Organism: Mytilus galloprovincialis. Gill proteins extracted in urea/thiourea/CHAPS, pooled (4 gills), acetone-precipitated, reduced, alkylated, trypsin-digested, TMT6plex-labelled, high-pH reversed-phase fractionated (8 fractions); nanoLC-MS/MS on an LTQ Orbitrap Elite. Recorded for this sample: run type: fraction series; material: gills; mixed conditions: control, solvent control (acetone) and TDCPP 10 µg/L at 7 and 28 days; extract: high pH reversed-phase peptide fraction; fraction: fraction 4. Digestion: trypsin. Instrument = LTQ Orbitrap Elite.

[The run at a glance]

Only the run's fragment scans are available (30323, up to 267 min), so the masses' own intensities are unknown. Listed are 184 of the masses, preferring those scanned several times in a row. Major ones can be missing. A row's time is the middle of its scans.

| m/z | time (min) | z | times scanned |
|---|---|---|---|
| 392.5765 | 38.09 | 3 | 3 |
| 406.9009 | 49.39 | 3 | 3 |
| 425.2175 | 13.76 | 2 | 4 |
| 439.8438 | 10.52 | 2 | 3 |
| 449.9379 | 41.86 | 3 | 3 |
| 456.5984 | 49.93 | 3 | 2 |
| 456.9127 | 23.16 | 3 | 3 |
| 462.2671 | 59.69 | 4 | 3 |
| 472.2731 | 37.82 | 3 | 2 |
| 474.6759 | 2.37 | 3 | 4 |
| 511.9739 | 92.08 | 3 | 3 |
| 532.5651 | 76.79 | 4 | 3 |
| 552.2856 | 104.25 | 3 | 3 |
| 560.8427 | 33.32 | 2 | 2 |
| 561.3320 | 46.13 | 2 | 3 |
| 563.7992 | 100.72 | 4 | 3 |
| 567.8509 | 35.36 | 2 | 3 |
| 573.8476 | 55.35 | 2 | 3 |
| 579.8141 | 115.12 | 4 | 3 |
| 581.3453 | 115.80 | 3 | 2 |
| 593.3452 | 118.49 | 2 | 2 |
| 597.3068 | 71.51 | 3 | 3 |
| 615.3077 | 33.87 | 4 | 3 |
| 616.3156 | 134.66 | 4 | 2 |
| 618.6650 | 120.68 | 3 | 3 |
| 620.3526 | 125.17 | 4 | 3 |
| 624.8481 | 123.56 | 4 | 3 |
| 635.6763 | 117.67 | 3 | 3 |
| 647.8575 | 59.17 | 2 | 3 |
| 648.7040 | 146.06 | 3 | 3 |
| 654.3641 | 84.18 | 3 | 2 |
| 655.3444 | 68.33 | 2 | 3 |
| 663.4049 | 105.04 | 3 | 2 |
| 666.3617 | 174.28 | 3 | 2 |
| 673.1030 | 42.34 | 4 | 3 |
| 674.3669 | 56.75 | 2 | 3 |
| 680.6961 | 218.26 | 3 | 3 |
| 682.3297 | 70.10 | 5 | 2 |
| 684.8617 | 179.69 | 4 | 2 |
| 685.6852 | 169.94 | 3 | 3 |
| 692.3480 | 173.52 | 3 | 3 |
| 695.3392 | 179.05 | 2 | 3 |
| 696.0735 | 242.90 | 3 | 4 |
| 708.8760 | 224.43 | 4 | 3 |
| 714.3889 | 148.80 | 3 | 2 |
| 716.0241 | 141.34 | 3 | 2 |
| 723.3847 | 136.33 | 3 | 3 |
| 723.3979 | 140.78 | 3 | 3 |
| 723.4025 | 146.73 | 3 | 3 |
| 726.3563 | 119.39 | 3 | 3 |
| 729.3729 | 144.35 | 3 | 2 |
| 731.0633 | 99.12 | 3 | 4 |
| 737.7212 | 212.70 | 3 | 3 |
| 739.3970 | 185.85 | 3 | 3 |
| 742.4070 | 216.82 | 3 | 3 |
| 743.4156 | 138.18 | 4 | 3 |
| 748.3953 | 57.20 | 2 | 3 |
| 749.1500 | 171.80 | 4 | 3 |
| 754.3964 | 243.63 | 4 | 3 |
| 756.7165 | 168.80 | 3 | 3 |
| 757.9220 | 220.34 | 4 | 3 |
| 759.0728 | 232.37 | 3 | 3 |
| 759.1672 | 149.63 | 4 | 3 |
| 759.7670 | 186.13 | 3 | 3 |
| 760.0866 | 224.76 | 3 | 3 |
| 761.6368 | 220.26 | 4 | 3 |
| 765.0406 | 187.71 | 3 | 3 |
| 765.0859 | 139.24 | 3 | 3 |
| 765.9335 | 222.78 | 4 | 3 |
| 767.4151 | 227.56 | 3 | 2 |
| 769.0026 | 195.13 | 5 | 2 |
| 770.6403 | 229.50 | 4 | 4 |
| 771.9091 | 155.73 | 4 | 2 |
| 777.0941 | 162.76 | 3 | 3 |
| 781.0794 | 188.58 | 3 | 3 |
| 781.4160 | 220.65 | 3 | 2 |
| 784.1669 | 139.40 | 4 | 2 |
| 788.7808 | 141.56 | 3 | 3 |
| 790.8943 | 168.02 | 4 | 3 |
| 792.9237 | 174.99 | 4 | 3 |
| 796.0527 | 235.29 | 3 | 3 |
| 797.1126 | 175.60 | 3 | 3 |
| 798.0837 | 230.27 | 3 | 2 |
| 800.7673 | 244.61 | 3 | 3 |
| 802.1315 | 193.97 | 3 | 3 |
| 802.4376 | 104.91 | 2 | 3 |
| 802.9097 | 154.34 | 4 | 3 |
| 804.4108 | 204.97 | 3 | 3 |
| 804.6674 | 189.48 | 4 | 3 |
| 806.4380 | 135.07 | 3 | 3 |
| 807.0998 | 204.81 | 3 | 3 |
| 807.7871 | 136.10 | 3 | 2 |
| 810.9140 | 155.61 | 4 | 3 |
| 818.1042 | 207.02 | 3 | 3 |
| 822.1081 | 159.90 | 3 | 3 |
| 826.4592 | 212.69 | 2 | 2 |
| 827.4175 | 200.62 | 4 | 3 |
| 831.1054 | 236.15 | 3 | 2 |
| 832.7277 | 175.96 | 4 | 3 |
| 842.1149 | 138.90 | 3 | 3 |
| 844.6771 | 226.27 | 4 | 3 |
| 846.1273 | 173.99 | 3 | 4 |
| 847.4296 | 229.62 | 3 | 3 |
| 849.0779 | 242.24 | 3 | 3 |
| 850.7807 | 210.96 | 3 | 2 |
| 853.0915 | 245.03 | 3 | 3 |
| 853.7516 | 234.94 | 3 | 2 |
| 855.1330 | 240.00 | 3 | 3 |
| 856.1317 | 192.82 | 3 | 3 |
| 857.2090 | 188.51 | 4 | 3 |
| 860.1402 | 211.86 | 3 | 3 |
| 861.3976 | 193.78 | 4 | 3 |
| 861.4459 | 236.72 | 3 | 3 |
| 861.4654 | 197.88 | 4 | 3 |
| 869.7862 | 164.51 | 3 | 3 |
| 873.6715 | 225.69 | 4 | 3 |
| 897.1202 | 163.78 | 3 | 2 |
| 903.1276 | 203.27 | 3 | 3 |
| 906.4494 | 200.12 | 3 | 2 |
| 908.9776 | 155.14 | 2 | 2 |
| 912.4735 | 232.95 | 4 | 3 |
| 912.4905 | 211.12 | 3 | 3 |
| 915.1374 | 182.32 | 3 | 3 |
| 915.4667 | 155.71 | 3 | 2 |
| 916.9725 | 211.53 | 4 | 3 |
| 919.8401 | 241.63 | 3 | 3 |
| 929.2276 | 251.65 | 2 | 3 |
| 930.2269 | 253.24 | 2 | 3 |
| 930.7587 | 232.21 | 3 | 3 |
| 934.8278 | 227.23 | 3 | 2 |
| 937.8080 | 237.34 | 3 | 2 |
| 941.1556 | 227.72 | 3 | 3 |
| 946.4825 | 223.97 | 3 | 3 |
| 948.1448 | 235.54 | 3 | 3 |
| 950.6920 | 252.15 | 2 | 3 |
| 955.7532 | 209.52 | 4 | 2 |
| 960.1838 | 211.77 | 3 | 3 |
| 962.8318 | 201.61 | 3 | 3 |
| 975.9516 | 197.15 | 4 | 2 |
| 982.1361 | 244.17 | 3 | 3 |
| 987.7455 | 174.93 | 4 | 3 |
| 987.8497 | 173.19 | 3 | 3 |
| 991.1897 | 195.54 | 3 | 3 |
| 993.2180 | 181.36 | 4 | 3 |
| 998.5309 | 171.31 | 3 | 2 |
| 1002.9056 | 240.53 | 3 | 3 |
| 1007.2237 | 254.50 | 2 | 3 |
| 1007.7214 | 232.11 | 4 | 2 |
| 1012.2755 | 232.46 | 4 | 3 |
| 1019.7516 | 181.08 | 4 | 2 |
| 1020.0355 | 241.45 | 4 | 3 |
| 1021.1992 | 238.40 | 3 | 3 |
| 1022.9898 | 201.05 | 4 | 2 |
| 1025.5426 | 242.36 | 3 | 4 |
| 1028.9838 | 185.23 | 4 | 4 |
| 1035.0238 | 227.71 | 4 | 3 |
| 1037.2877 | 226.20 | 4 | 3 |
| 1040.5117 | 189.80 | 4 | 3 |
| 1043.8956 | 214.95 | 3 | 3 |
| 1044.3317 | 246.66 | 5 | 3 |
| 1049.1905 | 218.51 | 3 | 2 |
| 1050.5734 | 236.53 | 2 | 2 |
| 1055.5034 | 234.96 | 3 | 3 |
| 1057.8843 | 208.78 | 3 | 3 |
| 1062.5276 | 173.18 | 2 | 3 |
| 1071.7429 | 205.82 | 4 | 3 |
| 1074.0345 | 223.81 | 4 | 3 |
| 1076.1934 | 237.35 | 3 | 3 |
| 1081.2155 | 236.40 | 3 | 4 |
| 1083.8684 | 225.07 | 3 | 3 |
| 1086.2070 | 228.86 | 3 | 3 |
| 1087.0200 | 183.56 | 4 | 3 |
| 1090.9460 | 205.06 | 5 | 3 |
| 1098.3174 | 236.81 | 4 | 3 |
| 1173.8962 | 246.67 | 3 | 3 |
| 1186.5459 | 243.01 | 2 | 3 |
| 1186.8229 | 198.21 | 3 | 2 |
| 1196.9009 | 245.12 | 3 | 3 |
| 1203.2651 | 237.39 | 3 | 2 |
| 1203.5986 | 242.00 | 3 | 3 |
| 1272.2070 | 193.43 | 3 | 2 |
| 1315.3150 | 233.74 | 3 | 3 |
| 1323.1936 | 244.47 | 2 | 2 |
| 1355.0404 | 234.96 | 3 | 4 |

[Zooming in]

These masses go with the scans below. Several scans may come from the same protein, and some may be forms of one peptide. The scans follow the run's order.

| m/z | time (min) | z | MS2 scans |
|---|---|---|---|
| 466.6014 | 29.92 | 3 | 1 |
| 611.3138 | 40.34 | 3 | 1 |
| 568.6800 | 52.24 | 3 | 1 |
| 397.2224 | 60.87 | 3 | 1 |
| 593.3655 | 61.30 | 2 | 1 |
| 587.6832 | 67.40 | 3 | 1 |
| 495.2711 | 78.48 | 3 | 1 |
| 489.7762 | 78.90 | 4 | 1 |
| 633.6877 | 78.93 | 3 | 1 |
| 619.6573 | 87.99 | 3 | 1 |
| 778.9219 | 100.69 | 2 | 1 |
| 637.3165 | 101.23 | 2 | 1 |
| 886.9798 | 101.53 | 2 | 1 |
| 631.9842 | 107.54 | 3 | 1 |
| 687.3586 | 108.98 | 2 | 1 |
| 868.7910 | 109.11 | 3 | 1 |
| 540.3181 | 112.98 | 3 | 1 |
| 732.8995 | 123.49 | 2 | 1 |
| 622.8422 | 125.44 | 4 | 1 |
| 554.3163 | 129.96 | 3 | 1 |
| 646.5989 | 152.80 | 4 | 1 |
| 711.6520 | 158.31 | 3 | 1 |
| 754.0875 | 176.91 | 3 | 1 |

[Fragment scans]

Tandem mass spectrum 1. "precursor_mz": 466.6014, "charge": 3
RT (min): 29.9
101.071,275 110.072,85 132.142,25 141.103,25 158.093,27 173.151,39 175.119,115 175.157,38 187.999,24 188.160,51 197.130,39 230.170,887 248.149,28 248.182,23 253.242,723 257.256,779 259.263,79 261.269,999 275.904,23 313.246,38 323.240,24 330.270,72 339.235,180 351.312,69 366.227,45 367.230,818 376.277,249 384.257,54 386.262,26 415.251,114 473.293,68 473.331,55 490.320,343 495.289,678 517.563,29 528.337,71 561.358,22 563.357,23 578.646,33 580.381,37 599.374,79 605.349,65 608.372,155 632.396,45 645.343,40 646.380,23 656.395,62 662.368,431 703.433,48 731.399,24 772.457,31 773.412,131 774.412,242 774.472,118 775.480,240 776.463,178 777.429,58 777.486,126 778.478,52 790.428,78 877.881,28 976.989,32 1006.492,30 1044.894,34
Candidates, best first:
- [TMT6plex]-HQLQGDNK[TMT6plex]: 0.99
Source protein: Thioredoxin domain-containing protein (MGAL_10B036337, A0A8B6BLQ8)
Annotation:
101.071 immonium Q
110.072 immonium H
230.170 intact tag
248.149 b2^2
339.235 a1
367.230 b1
376.277 y1
473.293 y2-NH3
490.320 y2
495.289 b2
580.381 a3
605.349 y3
608.372 b3
645.343 y4-NH3
662.368 y4
790.428 y5

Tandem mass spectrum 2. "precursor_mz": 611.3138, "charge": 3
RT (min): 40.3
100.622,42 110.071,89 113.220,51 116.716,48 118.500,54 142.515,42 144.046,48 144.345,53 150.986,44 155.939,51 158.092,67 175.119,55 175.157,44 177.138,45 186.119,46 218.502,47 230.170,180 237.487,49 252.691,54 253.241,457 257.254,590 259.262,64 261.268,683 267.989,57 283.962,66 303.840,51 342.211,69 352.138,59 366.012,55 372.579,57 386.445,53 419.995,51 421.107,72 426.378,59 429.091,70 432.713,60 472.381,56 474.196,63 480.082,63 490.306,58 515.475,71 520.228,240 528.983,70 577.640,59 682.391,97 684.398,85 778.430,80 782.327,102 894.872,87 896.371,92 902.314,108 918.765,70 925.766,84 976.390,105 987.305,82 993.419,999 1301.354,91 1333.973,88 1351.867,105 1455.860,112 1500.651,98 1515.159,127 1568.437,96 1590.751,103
Candidates, best first:
- [TMT6plex]-K[TMT6plex]HDPNFDANC[Carbamidomethyl]R: 0.98
Source protein: Golgi apparatus protein 1 (MGAL_10B091160, A0A8B6HJY5)
Annotation:
110.071 immonium H
158.092 y1-NH3
175.119 y1
230.170 intact tag
474.196 int DPNF
520.228 y4
782.327 y6
896.371 y7
976.390 y8-NH3
993.419 y8

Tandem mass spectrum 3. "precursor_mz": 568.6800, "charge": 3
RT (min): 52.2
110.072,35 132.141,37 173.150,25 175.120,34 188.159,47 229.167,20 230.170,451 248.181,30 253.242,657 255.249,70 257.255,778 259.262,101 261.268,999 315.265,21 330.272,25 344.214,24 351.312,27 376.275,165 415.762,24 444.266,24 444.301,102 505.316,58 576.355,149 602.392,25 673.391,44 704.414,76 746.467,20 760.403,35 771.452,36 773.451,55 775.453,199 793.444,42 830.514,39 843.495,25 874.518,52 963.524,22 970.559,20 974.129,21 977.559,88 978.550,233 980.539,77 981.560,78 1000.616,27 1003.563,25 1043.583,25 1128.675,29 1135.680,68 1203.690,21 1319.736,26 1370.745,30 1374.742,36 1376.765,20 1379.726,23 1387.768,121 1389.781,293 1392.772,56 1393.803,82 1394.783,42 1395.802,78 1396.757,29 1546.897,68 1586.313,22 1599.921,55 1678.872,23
Candidates, best first:
- [TMT6plex]-NK[TMT6plex]EVAQAEK[TMT6plex]: 0.90
Source protein: Sorting nexin (MGAL_10B049361, A0A8B6E5I6)
Annotation:
230.170 intact tag
344.214 b1
376.275 y1
415.762 b3^2
505.316 y2
576.355 y3
704.414 y4
775.453 y5
830.514 b3
874.518 y6
1000.616 b5
1003.563 y7
1128.675 b6

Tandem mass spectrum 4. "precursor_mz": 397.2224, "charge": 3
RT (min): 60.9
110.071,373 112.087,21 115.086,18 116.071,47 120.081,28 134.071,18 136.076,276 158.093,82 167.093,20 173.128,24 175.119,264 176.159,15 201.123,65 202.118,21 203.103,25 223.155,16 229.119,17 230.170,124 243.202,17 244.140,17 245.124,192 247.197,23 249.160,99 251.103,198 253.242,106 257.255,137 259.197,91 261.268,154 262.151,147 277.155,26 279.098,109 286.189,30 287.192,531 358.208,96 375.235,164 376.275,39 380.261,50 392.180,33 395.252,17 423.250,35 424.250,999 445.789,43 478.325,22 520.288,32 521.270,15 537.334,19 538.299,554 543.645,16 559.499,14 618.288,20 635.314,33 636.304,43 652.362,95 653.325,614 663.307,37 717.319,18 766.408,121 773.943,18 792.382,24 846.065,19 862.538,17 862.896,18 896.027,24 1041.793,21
Candidates, best first:
- [TMT6plex]-GHIDYLSR: 0.99
Source protein: F-box protein 36 (MGAL_10B004627, A0A8B6GJP2)
Annotation:
110.071 immonium H
112.087 immonium R-NH3
136.076 immonium Y
158.093 y1-NH3
173.128 int LS-CO
175.119 y1
201.123 int LS
229.119 int ID
230.170 intact tag
244.140 y2-H2O
245.124 y2-NH3
249.160 int YL-CO
251.103 int DY-CO
259.197 a1
262.151 y2
277.155 int YL
279.098 int DY
287.192 b1
358.208 y3-NH3
375.235 y3
392.180 int IDY
424.250 b2
520.288 y4-H2O
521.270 y4-NH3
537.334 b3
538.299 y4
635.314 y5-H2O
636.304 y5-NH3
652.362 b4
653.325 y5
766.408 y6

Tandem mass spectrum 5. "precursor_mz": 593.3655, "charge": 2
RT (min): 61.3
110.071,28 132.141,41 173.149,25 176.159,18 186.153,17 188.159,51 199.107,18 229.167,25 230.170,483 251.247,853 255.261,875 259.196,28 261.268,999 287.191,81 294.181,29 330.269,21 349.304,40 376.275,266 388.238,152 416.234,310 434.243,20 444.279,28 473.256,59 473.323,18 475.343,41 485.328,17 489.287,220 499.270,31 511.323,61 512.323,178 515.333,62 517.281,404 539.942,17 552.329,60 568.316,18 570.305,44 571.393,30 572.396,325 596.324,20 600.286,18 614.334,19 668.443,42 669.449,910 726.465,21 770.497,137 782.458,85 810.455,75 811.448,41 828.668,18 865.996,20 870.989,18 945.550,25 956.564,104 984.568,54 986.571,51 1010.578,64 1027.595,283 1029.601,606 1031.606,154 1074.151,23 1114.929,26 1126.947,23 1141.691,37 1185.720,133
Candidates, best first:
- [TMT6plex]-GETPPVK[TMT6plex]: 0.99
Source protein: Ropporin-1-like protein (MGAL_10B036629, A0A8B6FG53)
Annotation:
230.170 intact tag
259.196 a1
287.191 b1
294.181 int PPV
376.275 y1
388.238 a2
416.234 b2
475.343 y2
489.287 a3
499.270 b3-H2O
517.281 b3
572.396 y3
596.324 b4-H2O
614.334 b4
669.449 y4
770.497 y5
782.458 a6
810.455 b6
1185.720 p

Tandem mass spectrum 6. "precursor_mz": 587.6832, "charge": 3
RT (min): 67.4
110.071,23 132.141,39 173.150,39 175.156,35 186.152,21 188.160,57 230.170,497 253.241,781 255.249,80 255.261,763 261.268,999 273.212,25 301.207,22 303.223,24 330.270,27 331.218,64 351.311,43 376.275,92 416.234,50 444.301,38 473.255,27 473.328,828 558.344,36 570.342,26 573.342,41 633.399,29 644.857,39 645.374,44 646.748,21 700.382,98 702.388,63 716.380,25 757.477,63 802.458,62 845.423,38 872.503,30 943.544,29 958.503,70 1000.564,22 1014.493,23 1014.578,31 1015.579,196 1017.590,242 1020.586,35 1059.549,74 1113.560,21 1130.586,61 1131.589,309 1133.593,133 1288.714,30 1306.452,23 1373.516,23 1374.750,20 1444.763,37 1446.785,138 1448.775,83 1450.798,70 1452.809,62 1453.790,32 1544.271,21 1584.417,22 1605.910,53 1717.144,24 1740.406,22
Candidates, best first:
- [TMT6plex]-TLEEGK[TMT6plex]GDPK[TMT6plex]: 0.99
Source protein: Elongation factor 1 alpha-like protein (MGAL_10B005980, A0A8B6H473)
Annotation:
230.170 intact tag
303.223 a1
331.218 b1
376.275 y1
444.301 b2
473.328 y2
570.342 y3-H2O
573.342 b3
644.857 b8^2
645.374 y4
702.388 b4
1288.714 b8

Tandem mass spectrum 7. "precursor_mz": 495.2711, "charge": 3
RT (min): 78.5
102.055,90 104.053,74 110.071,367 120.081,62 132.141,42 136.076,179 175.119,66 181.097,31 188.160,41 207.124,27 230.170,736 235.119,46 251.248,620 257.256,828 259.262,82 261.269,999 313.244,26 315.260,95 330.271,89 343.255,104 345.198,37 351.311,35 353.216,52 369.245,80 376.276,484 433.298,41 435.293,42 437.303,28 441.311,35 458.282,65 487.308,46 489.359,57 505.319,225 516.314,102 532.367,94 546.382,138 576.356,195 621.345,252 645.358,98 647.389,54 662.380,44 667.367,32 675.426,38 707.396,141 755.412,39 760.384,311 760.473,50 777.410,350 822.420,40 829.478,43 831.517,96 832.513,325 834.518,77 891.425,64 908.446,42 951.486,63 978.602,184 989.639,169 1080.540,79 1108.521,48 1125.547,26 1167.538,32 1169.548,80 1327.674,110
Candidates, best first:
- [TMT6plex]-RFEDMAEK[TMT6plex]: 0.99
Source protein: High mobility group protein B1 (MGAL_10B077304, A0A8B6H1K1)
Annotation:
102.055 immonium E
104.053 immonium M
120.081 immonium F
230.170 intact tag
345.198 y4-H2O^2
376.276 y1
487.308 y2-H2O
505.319 y2
516.314 b2-NH3
576.356 y3
645.358 b3-NH3
662.380 b3
707.396 y4
760.384 b4-NH3
777.410 b4
822.420 y5
891.425 b5-NH3
908.446 b5
1080.540 a7
1108.521 b7

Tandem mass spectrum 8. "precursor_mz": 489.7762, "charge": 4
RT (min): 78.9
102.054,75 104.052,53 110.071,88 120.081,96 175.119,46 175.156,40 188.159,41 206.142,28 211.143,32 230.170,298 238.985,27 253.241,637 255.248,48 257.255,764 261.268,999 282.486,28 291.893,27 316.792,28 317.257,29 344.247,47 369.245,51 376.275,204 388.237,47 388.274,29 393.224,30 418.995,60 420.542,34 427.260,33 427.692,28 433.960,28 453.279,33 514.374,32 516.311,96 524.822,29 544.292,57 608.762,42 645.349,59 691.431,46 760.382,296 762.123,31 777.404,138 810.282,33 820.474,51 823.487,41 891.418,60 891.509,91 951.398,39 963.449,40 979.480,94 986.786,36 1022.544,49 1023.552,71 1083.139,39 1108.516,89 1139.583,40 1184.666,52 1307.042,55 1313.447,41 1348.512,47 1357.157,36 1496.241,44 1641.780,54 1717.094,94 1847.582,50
Against scan 7, the neutral mass is about 472.28 Da heavier. Shared peaks include that scan's b4, b7 and y1.
Candidates, best first:
- [TMT6plex]-RFEDMAEK[TMT6plex]DK[TMT6plex]: 0.90
Source protein: High mobility group protein B1 (MGAL_10B077304, A0A8B6H1K1)
Annotation:
102.054 immonium E
104.052 immonium M
120.081 immonium F
230.170 intact tag
376.275 y1
516.311 b2-NH3
524.822 y5^2
645.349 b3-NH3
760.382 b4-NH3
777.404 b4
891.418 b5-NH3
979.480 b6
1108.516 b7

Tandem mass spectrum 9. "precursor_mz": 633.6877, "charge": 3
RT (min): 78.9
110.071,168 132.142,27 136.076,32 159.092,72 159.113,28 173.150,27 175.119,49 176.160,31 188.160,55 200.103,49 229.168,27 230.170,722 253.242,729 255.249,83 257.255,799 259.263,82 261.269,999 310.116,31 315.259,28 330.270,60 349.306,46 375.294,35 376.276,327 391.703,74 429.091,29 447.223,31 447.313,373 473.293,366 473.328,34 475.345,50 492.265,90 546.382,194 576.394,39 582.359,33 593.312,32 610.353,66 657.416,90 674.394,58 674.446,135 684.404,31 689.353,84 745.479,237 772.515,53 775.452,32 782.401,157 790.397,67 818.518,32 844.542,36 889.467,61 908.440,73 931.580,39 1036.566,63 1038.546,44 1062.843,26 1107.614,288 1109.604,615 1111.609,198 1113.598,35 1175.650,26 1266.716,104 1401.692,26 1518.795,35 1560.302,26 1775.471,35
Candidates, best first:
- K[TMT6plex]DHGDWSVAQVAK[TMT6plex]: 0.80
- [TMT6plex]-KDHGDWSVAQVAK[TMT6plex]: 0.15
Positional isomers that this scan does not fully resolve.
Source protein: High mobility group protein B1 (MGAL_10B077304, A0A8B6H1K1)
Annotation (top candidate):
110.071 immonium H
159.092 immonium W
230.170 intact tag
310.116 int DHG
330.270 a1
376.276 y1
391.703 b5^2
447.313 y2
473.293 b2
546.382 y3
582.359 a3
610.353 b3
657.416 y4-NH3
674.446 y4
745.479 y5
782.401 b5
844.542 y6
931.580 y7

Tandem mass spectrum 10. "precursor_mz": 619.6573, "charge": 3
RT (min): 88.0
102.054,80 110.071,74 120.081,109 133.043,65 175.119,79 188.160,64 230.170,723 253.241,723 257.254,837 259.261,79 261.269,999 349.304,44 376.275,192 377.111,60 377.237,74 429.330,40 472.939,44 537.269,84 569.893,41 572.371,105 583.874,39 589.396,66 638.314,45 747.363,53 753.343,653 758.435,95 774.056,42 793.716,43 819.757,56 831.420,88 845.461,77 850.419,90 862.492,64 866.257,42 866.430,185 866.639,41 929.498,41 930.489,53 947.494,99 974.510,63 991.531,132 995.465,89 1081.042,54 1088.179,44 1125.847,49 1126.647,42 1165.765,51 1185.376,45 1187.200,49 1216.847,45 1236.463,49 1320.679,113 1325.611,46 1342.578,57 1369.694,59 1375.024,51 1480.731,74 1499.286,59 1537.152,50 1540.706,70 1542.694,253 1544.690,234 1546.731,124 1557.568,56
Candidates, best first:
- [TMT6plex]-FC[Carbamidomethyl]TDIESGEGRK[TMT6plex]: 0.99
Source protein: Golgi apparatus protein 1 (MGAL_10B091160, A0A8B6HJY5)
Annotation:
102.054 immonium E
120.081 immonium F
133.043 immonium C(cam)
230.170 intact tag
376.275 y1
377.111 int C[Carbamidomethyl]TD
377.237 b1
537.269 b2
572.371 y3-NH3
589.396 y3
638.314 b3
753.343 b4
758.435 y5-NH3
845.461 y6-NH3
862.492 y6
866.430 b5
974.510 y7-NH3
991.531 y7
995.465 b6
1320.679 y10
1480.731 y11

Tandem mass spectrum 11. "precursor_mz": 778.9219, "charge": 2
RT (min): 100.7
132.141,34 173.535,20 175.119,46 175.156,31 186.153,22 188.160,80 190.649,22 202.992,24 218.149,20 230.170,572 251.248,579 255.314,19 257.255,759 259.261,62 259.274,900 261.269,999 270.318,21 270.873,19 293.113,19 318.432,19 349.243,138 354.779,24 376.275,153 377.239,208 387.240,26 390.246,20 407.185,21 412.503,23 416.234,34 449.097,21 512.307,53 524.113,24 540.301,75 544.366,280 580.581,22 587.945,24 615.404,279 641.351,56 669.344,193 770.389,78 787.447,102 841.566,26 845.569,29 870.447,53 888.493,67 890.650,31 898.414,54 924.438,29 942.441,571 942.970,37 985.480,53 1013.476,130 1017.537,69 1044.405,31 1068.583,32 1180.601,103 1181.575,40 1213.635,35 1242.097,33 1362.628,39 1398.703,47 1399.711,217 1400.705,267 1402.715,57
Candidates, best first:
- [TMT6plex]-FYETGDAPAK[TMT6plex]: 0.99
Source protein: Nucleolar protein 56 (AM593_02179, A0A3L5TU74)
Annotation:
230.170 intact tag
349.243 a1
376.275 y1
377.239 b1
512.307 a2
540.301 b2
544.366 y3
615.404 y4
641.351 a3
669.344 b3
770.389 b4
787.447 y6
888.493 y7
924.438 b6-H2O
942.441 b6
985.480 a7
1013.476 b7
1017.537 y8
1180.601 y9
1181.575 b9

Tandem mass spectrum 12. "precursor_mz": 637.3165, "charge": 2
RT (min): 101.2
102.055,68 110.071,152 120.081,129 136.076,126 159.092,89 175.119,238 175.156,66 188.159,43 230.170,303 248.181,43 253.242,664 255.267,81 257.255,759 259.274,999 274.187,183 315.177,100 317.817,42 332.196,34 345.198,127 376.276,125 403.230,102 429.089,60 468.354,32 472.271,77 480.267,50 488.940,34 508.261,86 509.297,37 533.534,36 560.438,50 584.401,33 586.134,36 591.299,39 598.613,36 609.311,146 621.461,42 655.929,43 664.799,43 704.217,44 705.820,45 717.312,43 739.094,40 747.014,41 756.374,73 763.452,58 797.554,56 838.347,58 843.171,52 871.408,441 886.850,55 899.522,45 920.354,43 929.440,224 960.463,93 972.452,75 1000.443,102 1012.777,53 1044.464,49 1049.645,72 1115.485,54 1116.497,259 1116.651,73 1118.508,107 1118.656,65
Candidates, best first:
- [TMT6plex]-DYTFDEVR: 0.99
Source protein: Elongation factor 1 alpha-like protein (MGAL_10B005980, A0A8B6H473)
Annotation:
102.055 immonium E
120.081 immonium F
136.076 immonium Y
175.119 y1
230.170 intact tag
274.187 y2
345.198 b1
403.230 y3
480.267 a2
508.261 b2
591.299 b3-H2O
609.311 b3
756.374 b4
871.408 b5
929.440 y7
972.452 a6
1000.443 b6

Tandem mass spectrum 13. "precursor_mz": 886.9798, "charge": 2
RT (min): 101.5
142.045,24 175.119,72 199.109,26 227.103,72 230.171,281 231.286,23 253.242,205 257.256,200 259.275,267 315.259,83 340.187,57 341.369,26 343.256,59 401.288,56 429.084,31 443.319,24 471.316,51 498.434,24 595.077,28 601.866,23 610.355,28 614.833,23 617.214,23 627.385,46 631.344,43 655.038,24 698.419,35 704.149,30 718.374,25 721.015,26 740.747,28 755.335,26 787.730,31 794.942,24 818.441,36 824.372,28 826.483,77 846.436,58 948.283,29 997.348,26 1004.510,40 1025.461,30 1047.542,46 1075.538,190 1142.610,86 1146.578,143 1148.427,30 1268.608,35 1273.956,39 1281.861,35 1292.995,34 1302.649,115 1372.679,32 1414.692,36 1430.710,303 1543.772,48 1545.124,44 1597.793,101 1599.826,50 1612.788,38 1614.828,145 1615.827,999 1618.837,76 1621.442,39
Candidates, best first:
- [TMT6plex]-IQC[Carbamidomethyl]SQTGAAPEIIR: 0.99
Source protein: Nucleolar protein 56 (AM593_02179, A0A3L5TU74)
Annotation:
175.119 y1
230.171 intact tag
315.259 a1
340.187 int PEI
343.256 b1
401.288 y3
443.319 a2
471.316 b2
610.355 y5-NH3
627.385 y5
631.344 b3
698.419 y6
718.374 b4
818.441 a5
826.483 y8
846.436 b5
1004.510 b7
1047.542 a8
1075.538 b8
1142.610 y11
1146.578 b9
1302.649 y12
1372.679 b11
1430.710 y13

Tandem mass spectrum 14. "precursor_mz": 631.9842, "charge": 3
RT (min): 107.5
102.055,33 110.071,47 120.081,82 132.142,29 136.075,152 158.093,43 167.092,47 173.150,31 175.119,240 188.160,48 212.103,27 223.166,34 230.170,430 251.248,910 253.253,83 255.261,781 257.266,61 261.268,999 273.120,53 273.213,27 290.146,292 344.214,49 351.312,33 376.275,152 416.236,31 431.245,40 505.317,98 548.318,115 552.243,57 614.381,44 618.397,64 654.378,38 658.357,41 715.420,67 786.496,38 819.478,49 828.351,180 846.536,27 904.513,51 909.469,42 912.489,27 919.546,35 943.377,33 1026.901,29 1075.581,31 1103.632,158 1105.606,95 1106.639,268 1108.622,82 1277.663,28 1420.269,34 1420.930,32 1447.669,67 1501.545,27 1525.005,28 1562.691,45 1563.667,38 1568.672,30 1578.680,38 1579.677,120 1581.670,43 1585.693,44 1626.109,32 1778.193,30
Candidates, best first:
- [TMT6plex]-NSYK[TMT6plex]DFEFDDR: 0.99
Source protein: F-box protein 36 (MGAL_10B004627, A0A8B6GJP2)
Annotation:
102.055 immonium E
120.081 immonium F
136.075 immonium Y
158.093 y1-NH3
175.119 y1
230.170 intact tag
273.120 y2-NH3
290.146 y2
344.214 b1
431.245 b2
552.243 y4
828.351 y6
943.377 y7

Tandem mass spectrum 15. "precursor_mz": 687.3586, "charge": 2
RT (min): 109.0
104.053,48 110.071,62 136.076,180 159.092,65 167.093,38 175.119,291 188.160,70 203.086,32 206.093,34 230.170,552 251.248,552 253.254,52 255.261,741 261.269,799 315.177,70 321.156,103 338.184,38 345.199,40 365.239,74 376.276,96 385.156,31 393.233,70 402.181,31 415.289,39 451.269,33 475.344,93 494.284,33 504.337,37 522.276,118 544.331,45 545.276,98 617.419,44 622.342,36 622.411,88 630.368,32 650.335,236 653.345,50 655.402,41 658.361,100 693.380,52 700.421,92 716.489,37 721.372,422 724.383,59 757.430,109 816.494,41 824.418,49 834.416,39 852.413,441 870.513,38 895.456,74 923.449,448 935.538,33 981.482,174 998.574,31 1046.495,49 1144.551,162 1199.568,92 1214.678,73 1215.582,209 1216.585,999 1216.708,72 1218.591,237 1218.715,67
Candidates, best first:
- [TMT6plex]-YEQAMAIYR: 0.99
Source protein: High mobility group protein B1 (MGAL_10B077304, A0A8B6H1K1)
Annotation:
104.053 immonium M
136.076 immonium Y
175.119 y1
230.170 intact tag
321.156 y2-NH3
338.184 y2
365.239 a1
393.233 b1
402.181 int QAMA
451.269 y3
494.284 a2
522.276 b2
622.342 a3
650.335 b3
653.345 y5
693.380 a4
721.372 b4
724.383 y6
824.418 a5
852.413 b5
895.456 a6
923.449 b6
981.482 y8

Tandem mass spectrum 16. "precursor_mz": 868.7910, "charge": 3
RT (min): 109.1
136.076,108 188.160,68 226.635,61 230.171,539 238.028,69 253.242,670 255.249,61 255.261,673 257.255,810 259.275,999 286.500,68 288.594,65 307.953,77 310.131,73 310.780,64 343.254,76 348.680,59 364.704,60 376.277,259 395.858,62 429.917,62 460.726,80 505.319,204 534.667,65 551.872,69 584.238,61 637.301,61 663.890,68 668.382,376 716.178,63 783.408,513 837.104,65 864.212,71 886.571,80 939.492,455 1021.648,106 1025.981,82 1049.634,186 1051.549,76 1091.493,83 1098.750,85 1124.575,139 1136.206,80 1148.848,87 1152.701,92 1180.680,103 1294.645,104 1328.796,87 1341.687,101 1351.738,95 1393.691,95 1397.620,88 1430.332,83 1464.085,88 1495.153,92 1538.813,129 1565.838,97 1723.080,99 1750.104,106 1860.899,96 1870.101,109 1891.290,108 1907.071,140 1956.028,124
Candidates, best first:
- [TMT6plex]-LK[TMT6plex]GEYMGNEGQGVDYEK[TMT6plex]: 0.99
Source protein: DUF547 domain-containing protein (MGAL_10B021965, A0A8B6DNY9)
Annotation:
136.076 immonium Y
230.171 intact tag
343.254 b1
376.277 y1
505.319 y2
668.382 y3
783.408 y4
886.571 b4
939.492 y6
1021.648 a5
1049.634 b5
1124.575 y8
1180.680 b6
1351.738 b8

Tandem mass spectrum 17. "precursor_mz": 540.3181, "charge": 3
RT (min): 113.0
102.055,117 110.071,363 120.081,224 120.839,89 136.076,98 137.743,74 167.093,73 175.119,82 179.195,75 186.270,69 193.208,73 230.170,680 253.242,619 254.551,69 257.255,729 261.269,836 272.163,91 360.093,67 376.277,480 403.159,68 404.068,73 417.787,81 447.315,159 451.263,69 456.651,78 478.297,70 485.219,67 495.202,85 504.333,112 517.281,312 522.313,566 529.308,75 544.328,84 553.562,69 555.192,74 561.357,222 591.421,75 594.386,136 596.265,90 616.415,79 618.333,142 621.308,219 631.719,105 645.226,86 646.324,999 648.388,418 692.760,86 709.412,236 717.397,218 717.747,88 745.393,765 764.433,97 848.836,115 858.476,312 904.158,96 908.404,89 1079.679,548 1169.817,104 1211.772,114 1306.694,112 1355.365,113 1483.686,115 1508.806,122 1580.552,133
Candidates, best first:
- [TMT6plex]-TADEVLLSGQK[TMT6plex]: 0.99
Source protein: Sorting nexin (MGAL_10B049361, A0A8B6E5I6)
Annotation:
102.055 immonium E
230.170 intact tag
376.277 y1
504.333 y2
517.281 b3
544.328 y3-NH3
561.357 y3
618.333 a4
646.324 b4
648.388 y4
717.397 a5
745.393 b5
858.476 b6

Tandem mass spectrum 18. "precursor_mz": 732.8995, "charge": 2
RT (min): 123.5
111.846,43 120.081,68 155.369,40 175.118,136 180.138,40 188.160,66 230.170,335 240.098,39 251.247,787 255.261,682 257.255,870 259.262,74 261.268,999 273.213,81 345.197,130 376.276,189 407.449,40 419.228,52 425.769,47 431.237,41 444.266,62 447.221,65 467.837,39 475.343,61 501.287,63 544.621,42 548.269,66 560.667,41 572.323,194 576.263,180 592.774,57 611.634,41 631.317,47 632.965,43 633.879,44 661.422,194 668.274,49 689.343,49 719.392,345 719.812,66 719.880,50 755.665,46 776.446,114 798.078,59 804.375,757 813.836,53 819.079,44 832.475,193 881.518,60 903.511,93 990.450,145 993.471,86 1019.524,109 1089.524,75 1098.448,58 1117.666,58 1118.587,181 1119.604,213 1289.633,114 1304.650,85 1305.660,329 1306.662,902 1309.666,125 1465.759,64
Candidates, best first:
- [TMT6plex]-GC[Carbamidomethyl]EIDWVK[TMT6plex]: 0.99
Source protein: Nucleosome assembly protein 1-like 1 (MGAL_10B091183, A0A8B6DP77)
Annotation:
230.170 intact tag
376.276 y1
419.228 a2
447.221 b2
475.343 y2
548.269 a3
576.263 b3
661.422 y3
689.343 b4
776.446 y4
804.375 b5
990.450 b6
1089.524 b7

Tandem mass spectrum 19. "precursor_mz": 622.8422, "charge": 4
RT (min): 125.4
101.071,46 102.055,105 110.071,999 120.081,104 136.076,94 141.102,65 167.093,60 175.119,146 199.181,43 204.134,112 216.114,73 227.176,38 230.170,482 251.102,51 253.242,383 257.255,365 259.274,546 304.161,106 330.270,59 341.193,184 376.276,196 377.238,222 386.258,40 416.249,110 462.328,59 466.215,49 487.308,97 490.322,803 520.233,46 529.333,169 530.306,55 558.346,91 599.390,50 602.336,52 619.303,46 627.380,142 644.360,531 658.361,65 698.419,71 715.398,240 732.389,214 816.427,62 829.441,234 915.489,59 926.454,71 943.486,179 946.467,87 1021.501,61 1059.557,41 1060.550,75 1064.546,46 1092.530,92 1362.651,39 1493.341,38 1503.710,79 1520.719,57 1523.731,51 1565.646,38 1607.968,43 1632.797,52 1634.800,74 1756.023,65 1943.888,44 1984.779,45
Candidates, best first:
- [TMT6plex]-FLHALGATDK[TMT6plex]EDIVSEER: 0.99
Source protein: U5 small nuclear ribonucleoprotein 200 kDa helicase (MGAL_10B073814, A0A8B6CVL6)
Annotation:
102.055 immonium E
110.071 immonium H
120.081 immonium F
175.119 y1
230.170 intact tag
304.161 y2
377.238 b1
462.328 a2
490.322 b2
520.233 y4
599.390 a3
602.336 int DK[TMT6plex]E
619.303 y5
627.380 b3
658.361 y9-H2O^2
698.419 b4
732.389 y6

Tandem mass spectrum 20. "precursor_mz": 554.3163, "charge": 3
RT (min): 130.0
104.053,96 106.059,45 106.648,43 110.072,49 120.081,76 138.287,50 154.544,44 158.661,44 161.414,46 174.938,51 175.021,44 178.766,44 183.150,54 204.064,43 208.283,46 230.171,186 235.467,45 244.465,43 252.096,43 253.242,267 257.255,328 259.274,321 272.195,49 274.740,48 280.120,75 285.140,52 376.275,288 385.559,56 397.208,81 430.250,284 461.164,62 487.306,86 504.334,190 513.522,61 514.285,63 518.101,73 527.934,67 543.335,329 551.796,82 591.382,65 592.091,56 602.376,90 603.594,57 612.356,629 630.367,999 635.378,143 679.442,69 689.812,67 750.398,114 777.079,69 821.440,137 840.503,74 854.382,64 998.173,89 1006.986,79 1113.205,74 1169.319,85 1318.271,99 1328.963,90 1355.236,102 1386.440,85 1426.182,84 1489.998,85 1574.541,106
Candidates, best first:
- [TMT6plex]-AELSPIADMQK[TMT6plex]: 0.99
Source protein: W2 domain-containing protein (MGAL_10B054127, A0A8B6D9H8)
Annotation:
104.053 immonium M
230.171 intact tag
376.275 y1
397.208 int PIAD
430.250 b2
487.306 y2-NH3
504.334 y2
543.335 b3
602.376 a4
612.356 b4-H2O
630.367 b4
635.378 y3
750.398 y4
821.440 y5
840.503 b6

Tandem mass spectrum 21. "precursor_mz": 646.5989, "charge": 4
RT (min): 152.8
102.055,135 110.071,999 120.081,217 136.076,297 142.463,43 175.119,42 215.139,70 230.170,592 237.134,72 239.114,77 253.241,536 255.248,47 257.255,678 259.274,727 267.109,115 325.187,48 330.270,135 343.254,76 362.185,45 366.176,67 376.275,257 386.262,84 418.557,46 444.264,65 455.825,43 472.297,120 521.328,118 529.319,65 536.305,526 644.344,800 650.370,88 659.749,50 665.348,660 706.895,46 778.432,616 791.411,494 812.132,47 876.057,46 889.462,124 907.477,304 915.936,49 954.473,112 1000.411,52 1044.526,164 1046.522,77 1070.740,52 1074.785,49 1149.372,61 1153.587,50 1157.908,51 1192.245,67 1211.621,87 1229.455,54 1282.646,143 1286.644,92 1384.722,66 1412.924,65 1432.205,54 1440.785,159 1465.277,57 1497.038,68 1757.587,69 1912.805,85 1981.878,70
Candidates, best first:
- [TMT6plex]-IEGDFYK[TMT6plex]EVHELEC[Carbamidomethyl]K[TMT6plex]: 0.99
Source protein: Nucleosome assembly protein 1-like 1 (MGAL_10B091183, A0A8B6DP77)
Annotation:
102.055 immonium E
110.071 immonium H
120.081 immonium F
136.076 immonium Y
230.170 intact tag
237.134 int VH
239.114 int HE-CO
267.109 int HE
343.254 b1
366.176 int EVH
376.275 y1
472.297 b2
521.328 int YK[TMT6plex]
529.319 b3
536.305 y2
644.344 b4
650.370 int YK[TMT6plex]E
665.348 y3
778.432 y4
791.411 b5
889.462 y5-H2O
907.477 y5
954.473 b6
1044.526 y6
1440.785 b8

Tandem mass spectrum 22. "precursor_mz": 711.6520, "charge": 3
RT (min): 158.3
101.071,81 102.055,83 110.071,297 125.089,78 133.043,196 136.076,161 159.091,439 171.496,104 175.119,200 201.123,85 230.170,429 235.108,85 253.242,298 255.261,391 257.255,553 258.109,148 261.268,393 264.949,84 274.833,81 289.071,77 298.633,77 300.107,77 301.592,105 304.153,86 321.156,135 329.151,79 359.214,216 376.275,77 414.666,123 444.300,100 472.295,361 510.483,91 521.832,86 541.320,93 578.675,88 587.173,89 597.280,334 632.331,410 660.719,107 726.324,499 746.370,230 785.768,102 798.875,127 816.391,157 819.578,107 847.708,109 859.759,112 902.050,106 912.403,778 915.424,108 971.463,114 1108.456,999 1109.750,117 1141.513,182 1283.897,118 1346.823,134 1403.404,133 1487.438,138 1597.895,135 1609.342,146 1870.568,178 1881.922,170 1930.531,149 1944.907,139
Candidates, best first:
- [TMT6plex]-ELC[Carbamidomethyl]NSC[Carbamidomethyl]DLWEQMYR: 0.99
Source protein: F-box protein 36 (MGAL_10B004627, A0A8B6GJP2)
Annotation:
101.071 immonium Q
102.055 immonium E
133.043 immonium C(cam)
136.076 immonium Y
159.091 immonium W
175.119 y1
230.170 intact tag
258.109 int EQ
321.156 y2-NH3
359.214 b1
444.300 a2
472.295 b2
597.280 y4
632.331 b3
726.324 y5
746.370 b4
912.403 y6
1108.456 b7

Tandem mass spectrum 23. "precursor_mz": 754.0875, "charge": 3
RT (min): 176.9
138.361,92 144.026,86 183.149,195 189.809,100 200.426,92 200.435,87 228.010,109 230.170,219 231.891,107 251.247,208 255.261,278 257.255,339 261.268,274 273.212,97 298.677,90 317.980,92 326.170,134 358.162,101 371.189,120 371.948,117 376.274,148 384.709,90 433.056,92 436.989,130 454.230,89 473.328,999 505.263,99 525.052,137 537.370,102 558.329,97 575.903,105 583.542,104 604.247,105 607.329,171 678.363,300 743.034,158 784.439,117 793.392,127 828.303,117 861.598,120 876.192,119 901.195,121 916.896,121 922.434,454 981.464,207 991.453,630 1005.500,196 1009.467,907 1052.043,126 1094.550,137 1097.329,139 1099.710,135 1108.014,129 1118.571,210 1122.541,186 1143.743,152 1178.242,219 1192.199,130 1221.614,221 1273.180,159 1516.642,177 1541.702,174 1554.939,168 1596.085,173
Candidates, best first:
- [TMT6plex]-TFEADESLVPIDQLPK[TMT6plex]: 0.99
Source protein: U5 small nuclear ribonucleoprotein 200 kDa helicase (MGAL_10B073814, A0A8B6CVL6)
Annotation:
230.170 intact tag
326.170 int PID
376.274 y1
454.230 int PIDQ
473.328 y2
607.329 b3
678.363 b4
793.392 b5
922.434 b6
991.453 b7-H2O
1009.467 b7
1094.550 a8
1122.541 b8
1221.614 b9

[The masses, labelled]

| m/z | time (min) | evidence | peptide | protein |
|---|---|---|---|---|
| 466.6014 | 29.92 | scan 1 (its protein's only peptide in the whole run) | [TMT6plex]-HQLQGDNK[TMT6plex] | Thioredoxin domain-containing protein (A0A8B6BLQ8) (rests on one peptide) |
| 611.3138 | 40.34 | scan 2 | [TMT6plex]-K[TMT6plex]HDPNFDANC[Carbamidomethyl]R | Golgi apparatus protein 1 (A0A8B6HJY5) |
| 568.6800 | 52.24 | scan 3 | [TMT6plex]-NK[TMT6plex]EVAQAEK[TMT6plex] | Sorting nexin (A0A8B6E5I6) |
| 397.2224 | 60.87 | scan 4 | [TMT6plex]-GHIDYLSR | F-box protein 36 (A0A8B6GJP2) |
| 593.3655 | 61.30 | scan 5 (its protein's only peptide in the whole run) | [TMT6plex]-GETPPVK[TMT6plex] | Ropporin-1-like protein (A0A8B6FG53) (rests on one peptide) |
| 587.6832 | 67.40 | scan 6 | [TMT6plex]-TLEEGK[TMT6plex]GDPK[TMT6plex] | Elongation factor 1 alpha-like protein (A0A8B6H473) |
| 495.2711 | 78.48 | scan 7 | [TMT6plex]-RFEDMAEK[TMT6plex] | High mobility group protein B1 (A0A8B6H1K1) |
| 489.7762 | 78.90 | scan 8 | [TMT6plex]-RFEDMAEK[TMT6plex]DK[TMT6plex] | High mobility group protein B1 (A0A8B6H1K1) |
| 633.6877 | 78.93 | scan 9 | K[TMT6plex]DHGDWSVAQVAK[TMT6plex] (site uncertain) | High mobility group protein B1 (A0A8B6H1K1) |
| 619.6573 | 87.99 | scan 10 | [TMT6plex]-FC[Carbamidomethyl]TDIESGEGRK[TMT6plex] | Golgi apparatus protein 1 (A0A8B6HJY5) |
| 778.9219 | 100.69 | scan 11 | [TMT6plex]-FYETGDAPAK[TMT6plex] | Nucleolar protein 56 (A0A3L5TU74) |
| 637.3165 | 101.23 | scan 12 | [TMT6plex]-DYTFDEVR | Elongation factor 1 alpha-like protein (A0A8B6H473) |
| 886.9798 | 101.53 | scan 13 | [TMT6plex]-IQC[Carbamidomethyl]SQTGAAPEIIR | Nucleolar protein 56 (A0A3L5TU74) |
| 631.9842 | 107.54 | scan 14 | [TMT6plex]-NSYK[TMT6plex]DFEFDDR | F-box protein 36 (A0A8B6GJP2) |
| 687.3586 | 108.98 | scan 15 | [TMT6plex]-YEQAMAIYR | High mobility group protein B1 (A0A8B6H1K1) |
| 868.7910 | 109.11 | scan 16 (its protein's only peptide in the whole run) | [TMT6plex]-LK[TMT6plex]GEYMGNEGQGVDYEK[TMT6plex] | DUF547 domain-containing protein (A0A8B6DNY9) (rests on one peptide) |
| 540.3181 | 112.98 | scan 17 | [TMT6plex]-TADEVLLSGQK[TMT6plex] | Sorting nexin (A0A8B6E5I6) |
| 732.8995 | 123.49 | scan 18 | [TMT6plex]-GC[Carbamidomethyl]EIDWVK[TMT6plex] | Nucleosome assembly protein 1-like 1 (A0A8B6DP77) |
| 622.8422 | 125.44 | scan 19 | [TMT6plex]-FLHALGATDK[TMT6plex]EDIVSEER | U5 small nuclear ribonucleoprotein 200 kDa helicase (A0A8B6CVL6) |
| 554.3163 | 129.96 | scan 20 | [TMT6plex]-AELSPIADMQK[TMT6plex] | W2 domain-containing protein (A0A8B6D9H8) |
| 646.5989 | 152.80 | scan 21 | [TMT6plex]-IEGDFYK[TMT6plex]EVHELEC[Carbamidomethyl]K[TMT6plex] | Nucleosome assembly protein 1-like 1 (A0A8B6DP77) |
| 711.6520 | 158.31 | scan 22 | [TMT6plex]-ELC[Carbamidomethyl]NSC[Carbamidomethyl]DLWEQMYR | F-box protein 36 (A0A8B6GJP2) |
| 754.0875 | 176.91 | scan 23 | [TMT6plex]-TFEADESLVPIDQLPK[TMT6plex] | U5 small nuclear ribonucleoprotein 200 kDa helicase (A0A8B6CVL6) |

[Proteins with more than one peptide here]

- Scans 2 and 10: 2 peptides of Golgi apparatus protein 1 (MGAL_10B091160, A0A8B6HJY5). These scans cover residues 911-921 and 1101-1112 of its 1202 residues.
- Scans 3 and 17: 2 peptides of Sorting nexin (MGAL_10B049361, A0A8B6E5I6). These scans cover residues 229-239 and 375-383 of its 447 residues.
- Scans 4, 14 and 22: 3 peptides of F-box protein 36 (MGAL_10B004627, A0A8B6GJP2). These scans cover residues 63-73, 96-103 and 133-146 of its 187 residues.
- Scans 6 and 12: 2 peptides of Elongation factor 1 alpha-like protein (MGAL_10B005980, A0A8B6H473). These scans cover residues 542-551 and 567-574 of its 589 residues.
- Scans 7, 8, 9 and 15: 4 peptides of High mobility group protein B1 (MGAL_10B077304, A0A8B6H1K1). These scans cover residues 58-67, 117-129 and 155-163 of its 205 residues.
- Scans 11 and 13: 2 peptides of Nucleolar protein 56 (AM593_02179, A0A3L5TU74). These scans cover residues 117-130 and 347-356 of its 458 residues.
- Scans 18 and 21: 2 peptides of Nucleosome assembly protein 1-like 1 (MGAL_10B091183, A0A8B6DP77). These scans cover residues 149-163 and 341-348 of its 474 residues.
- Scans 19 and 23: 2 peptides of U5 small nuclear ribonucleoprotein 200 kDa helicase (MGAL_10B073814, A0A8B6CVL6). These scans cover residues 360-377 and 455-470 of its 1992 residues.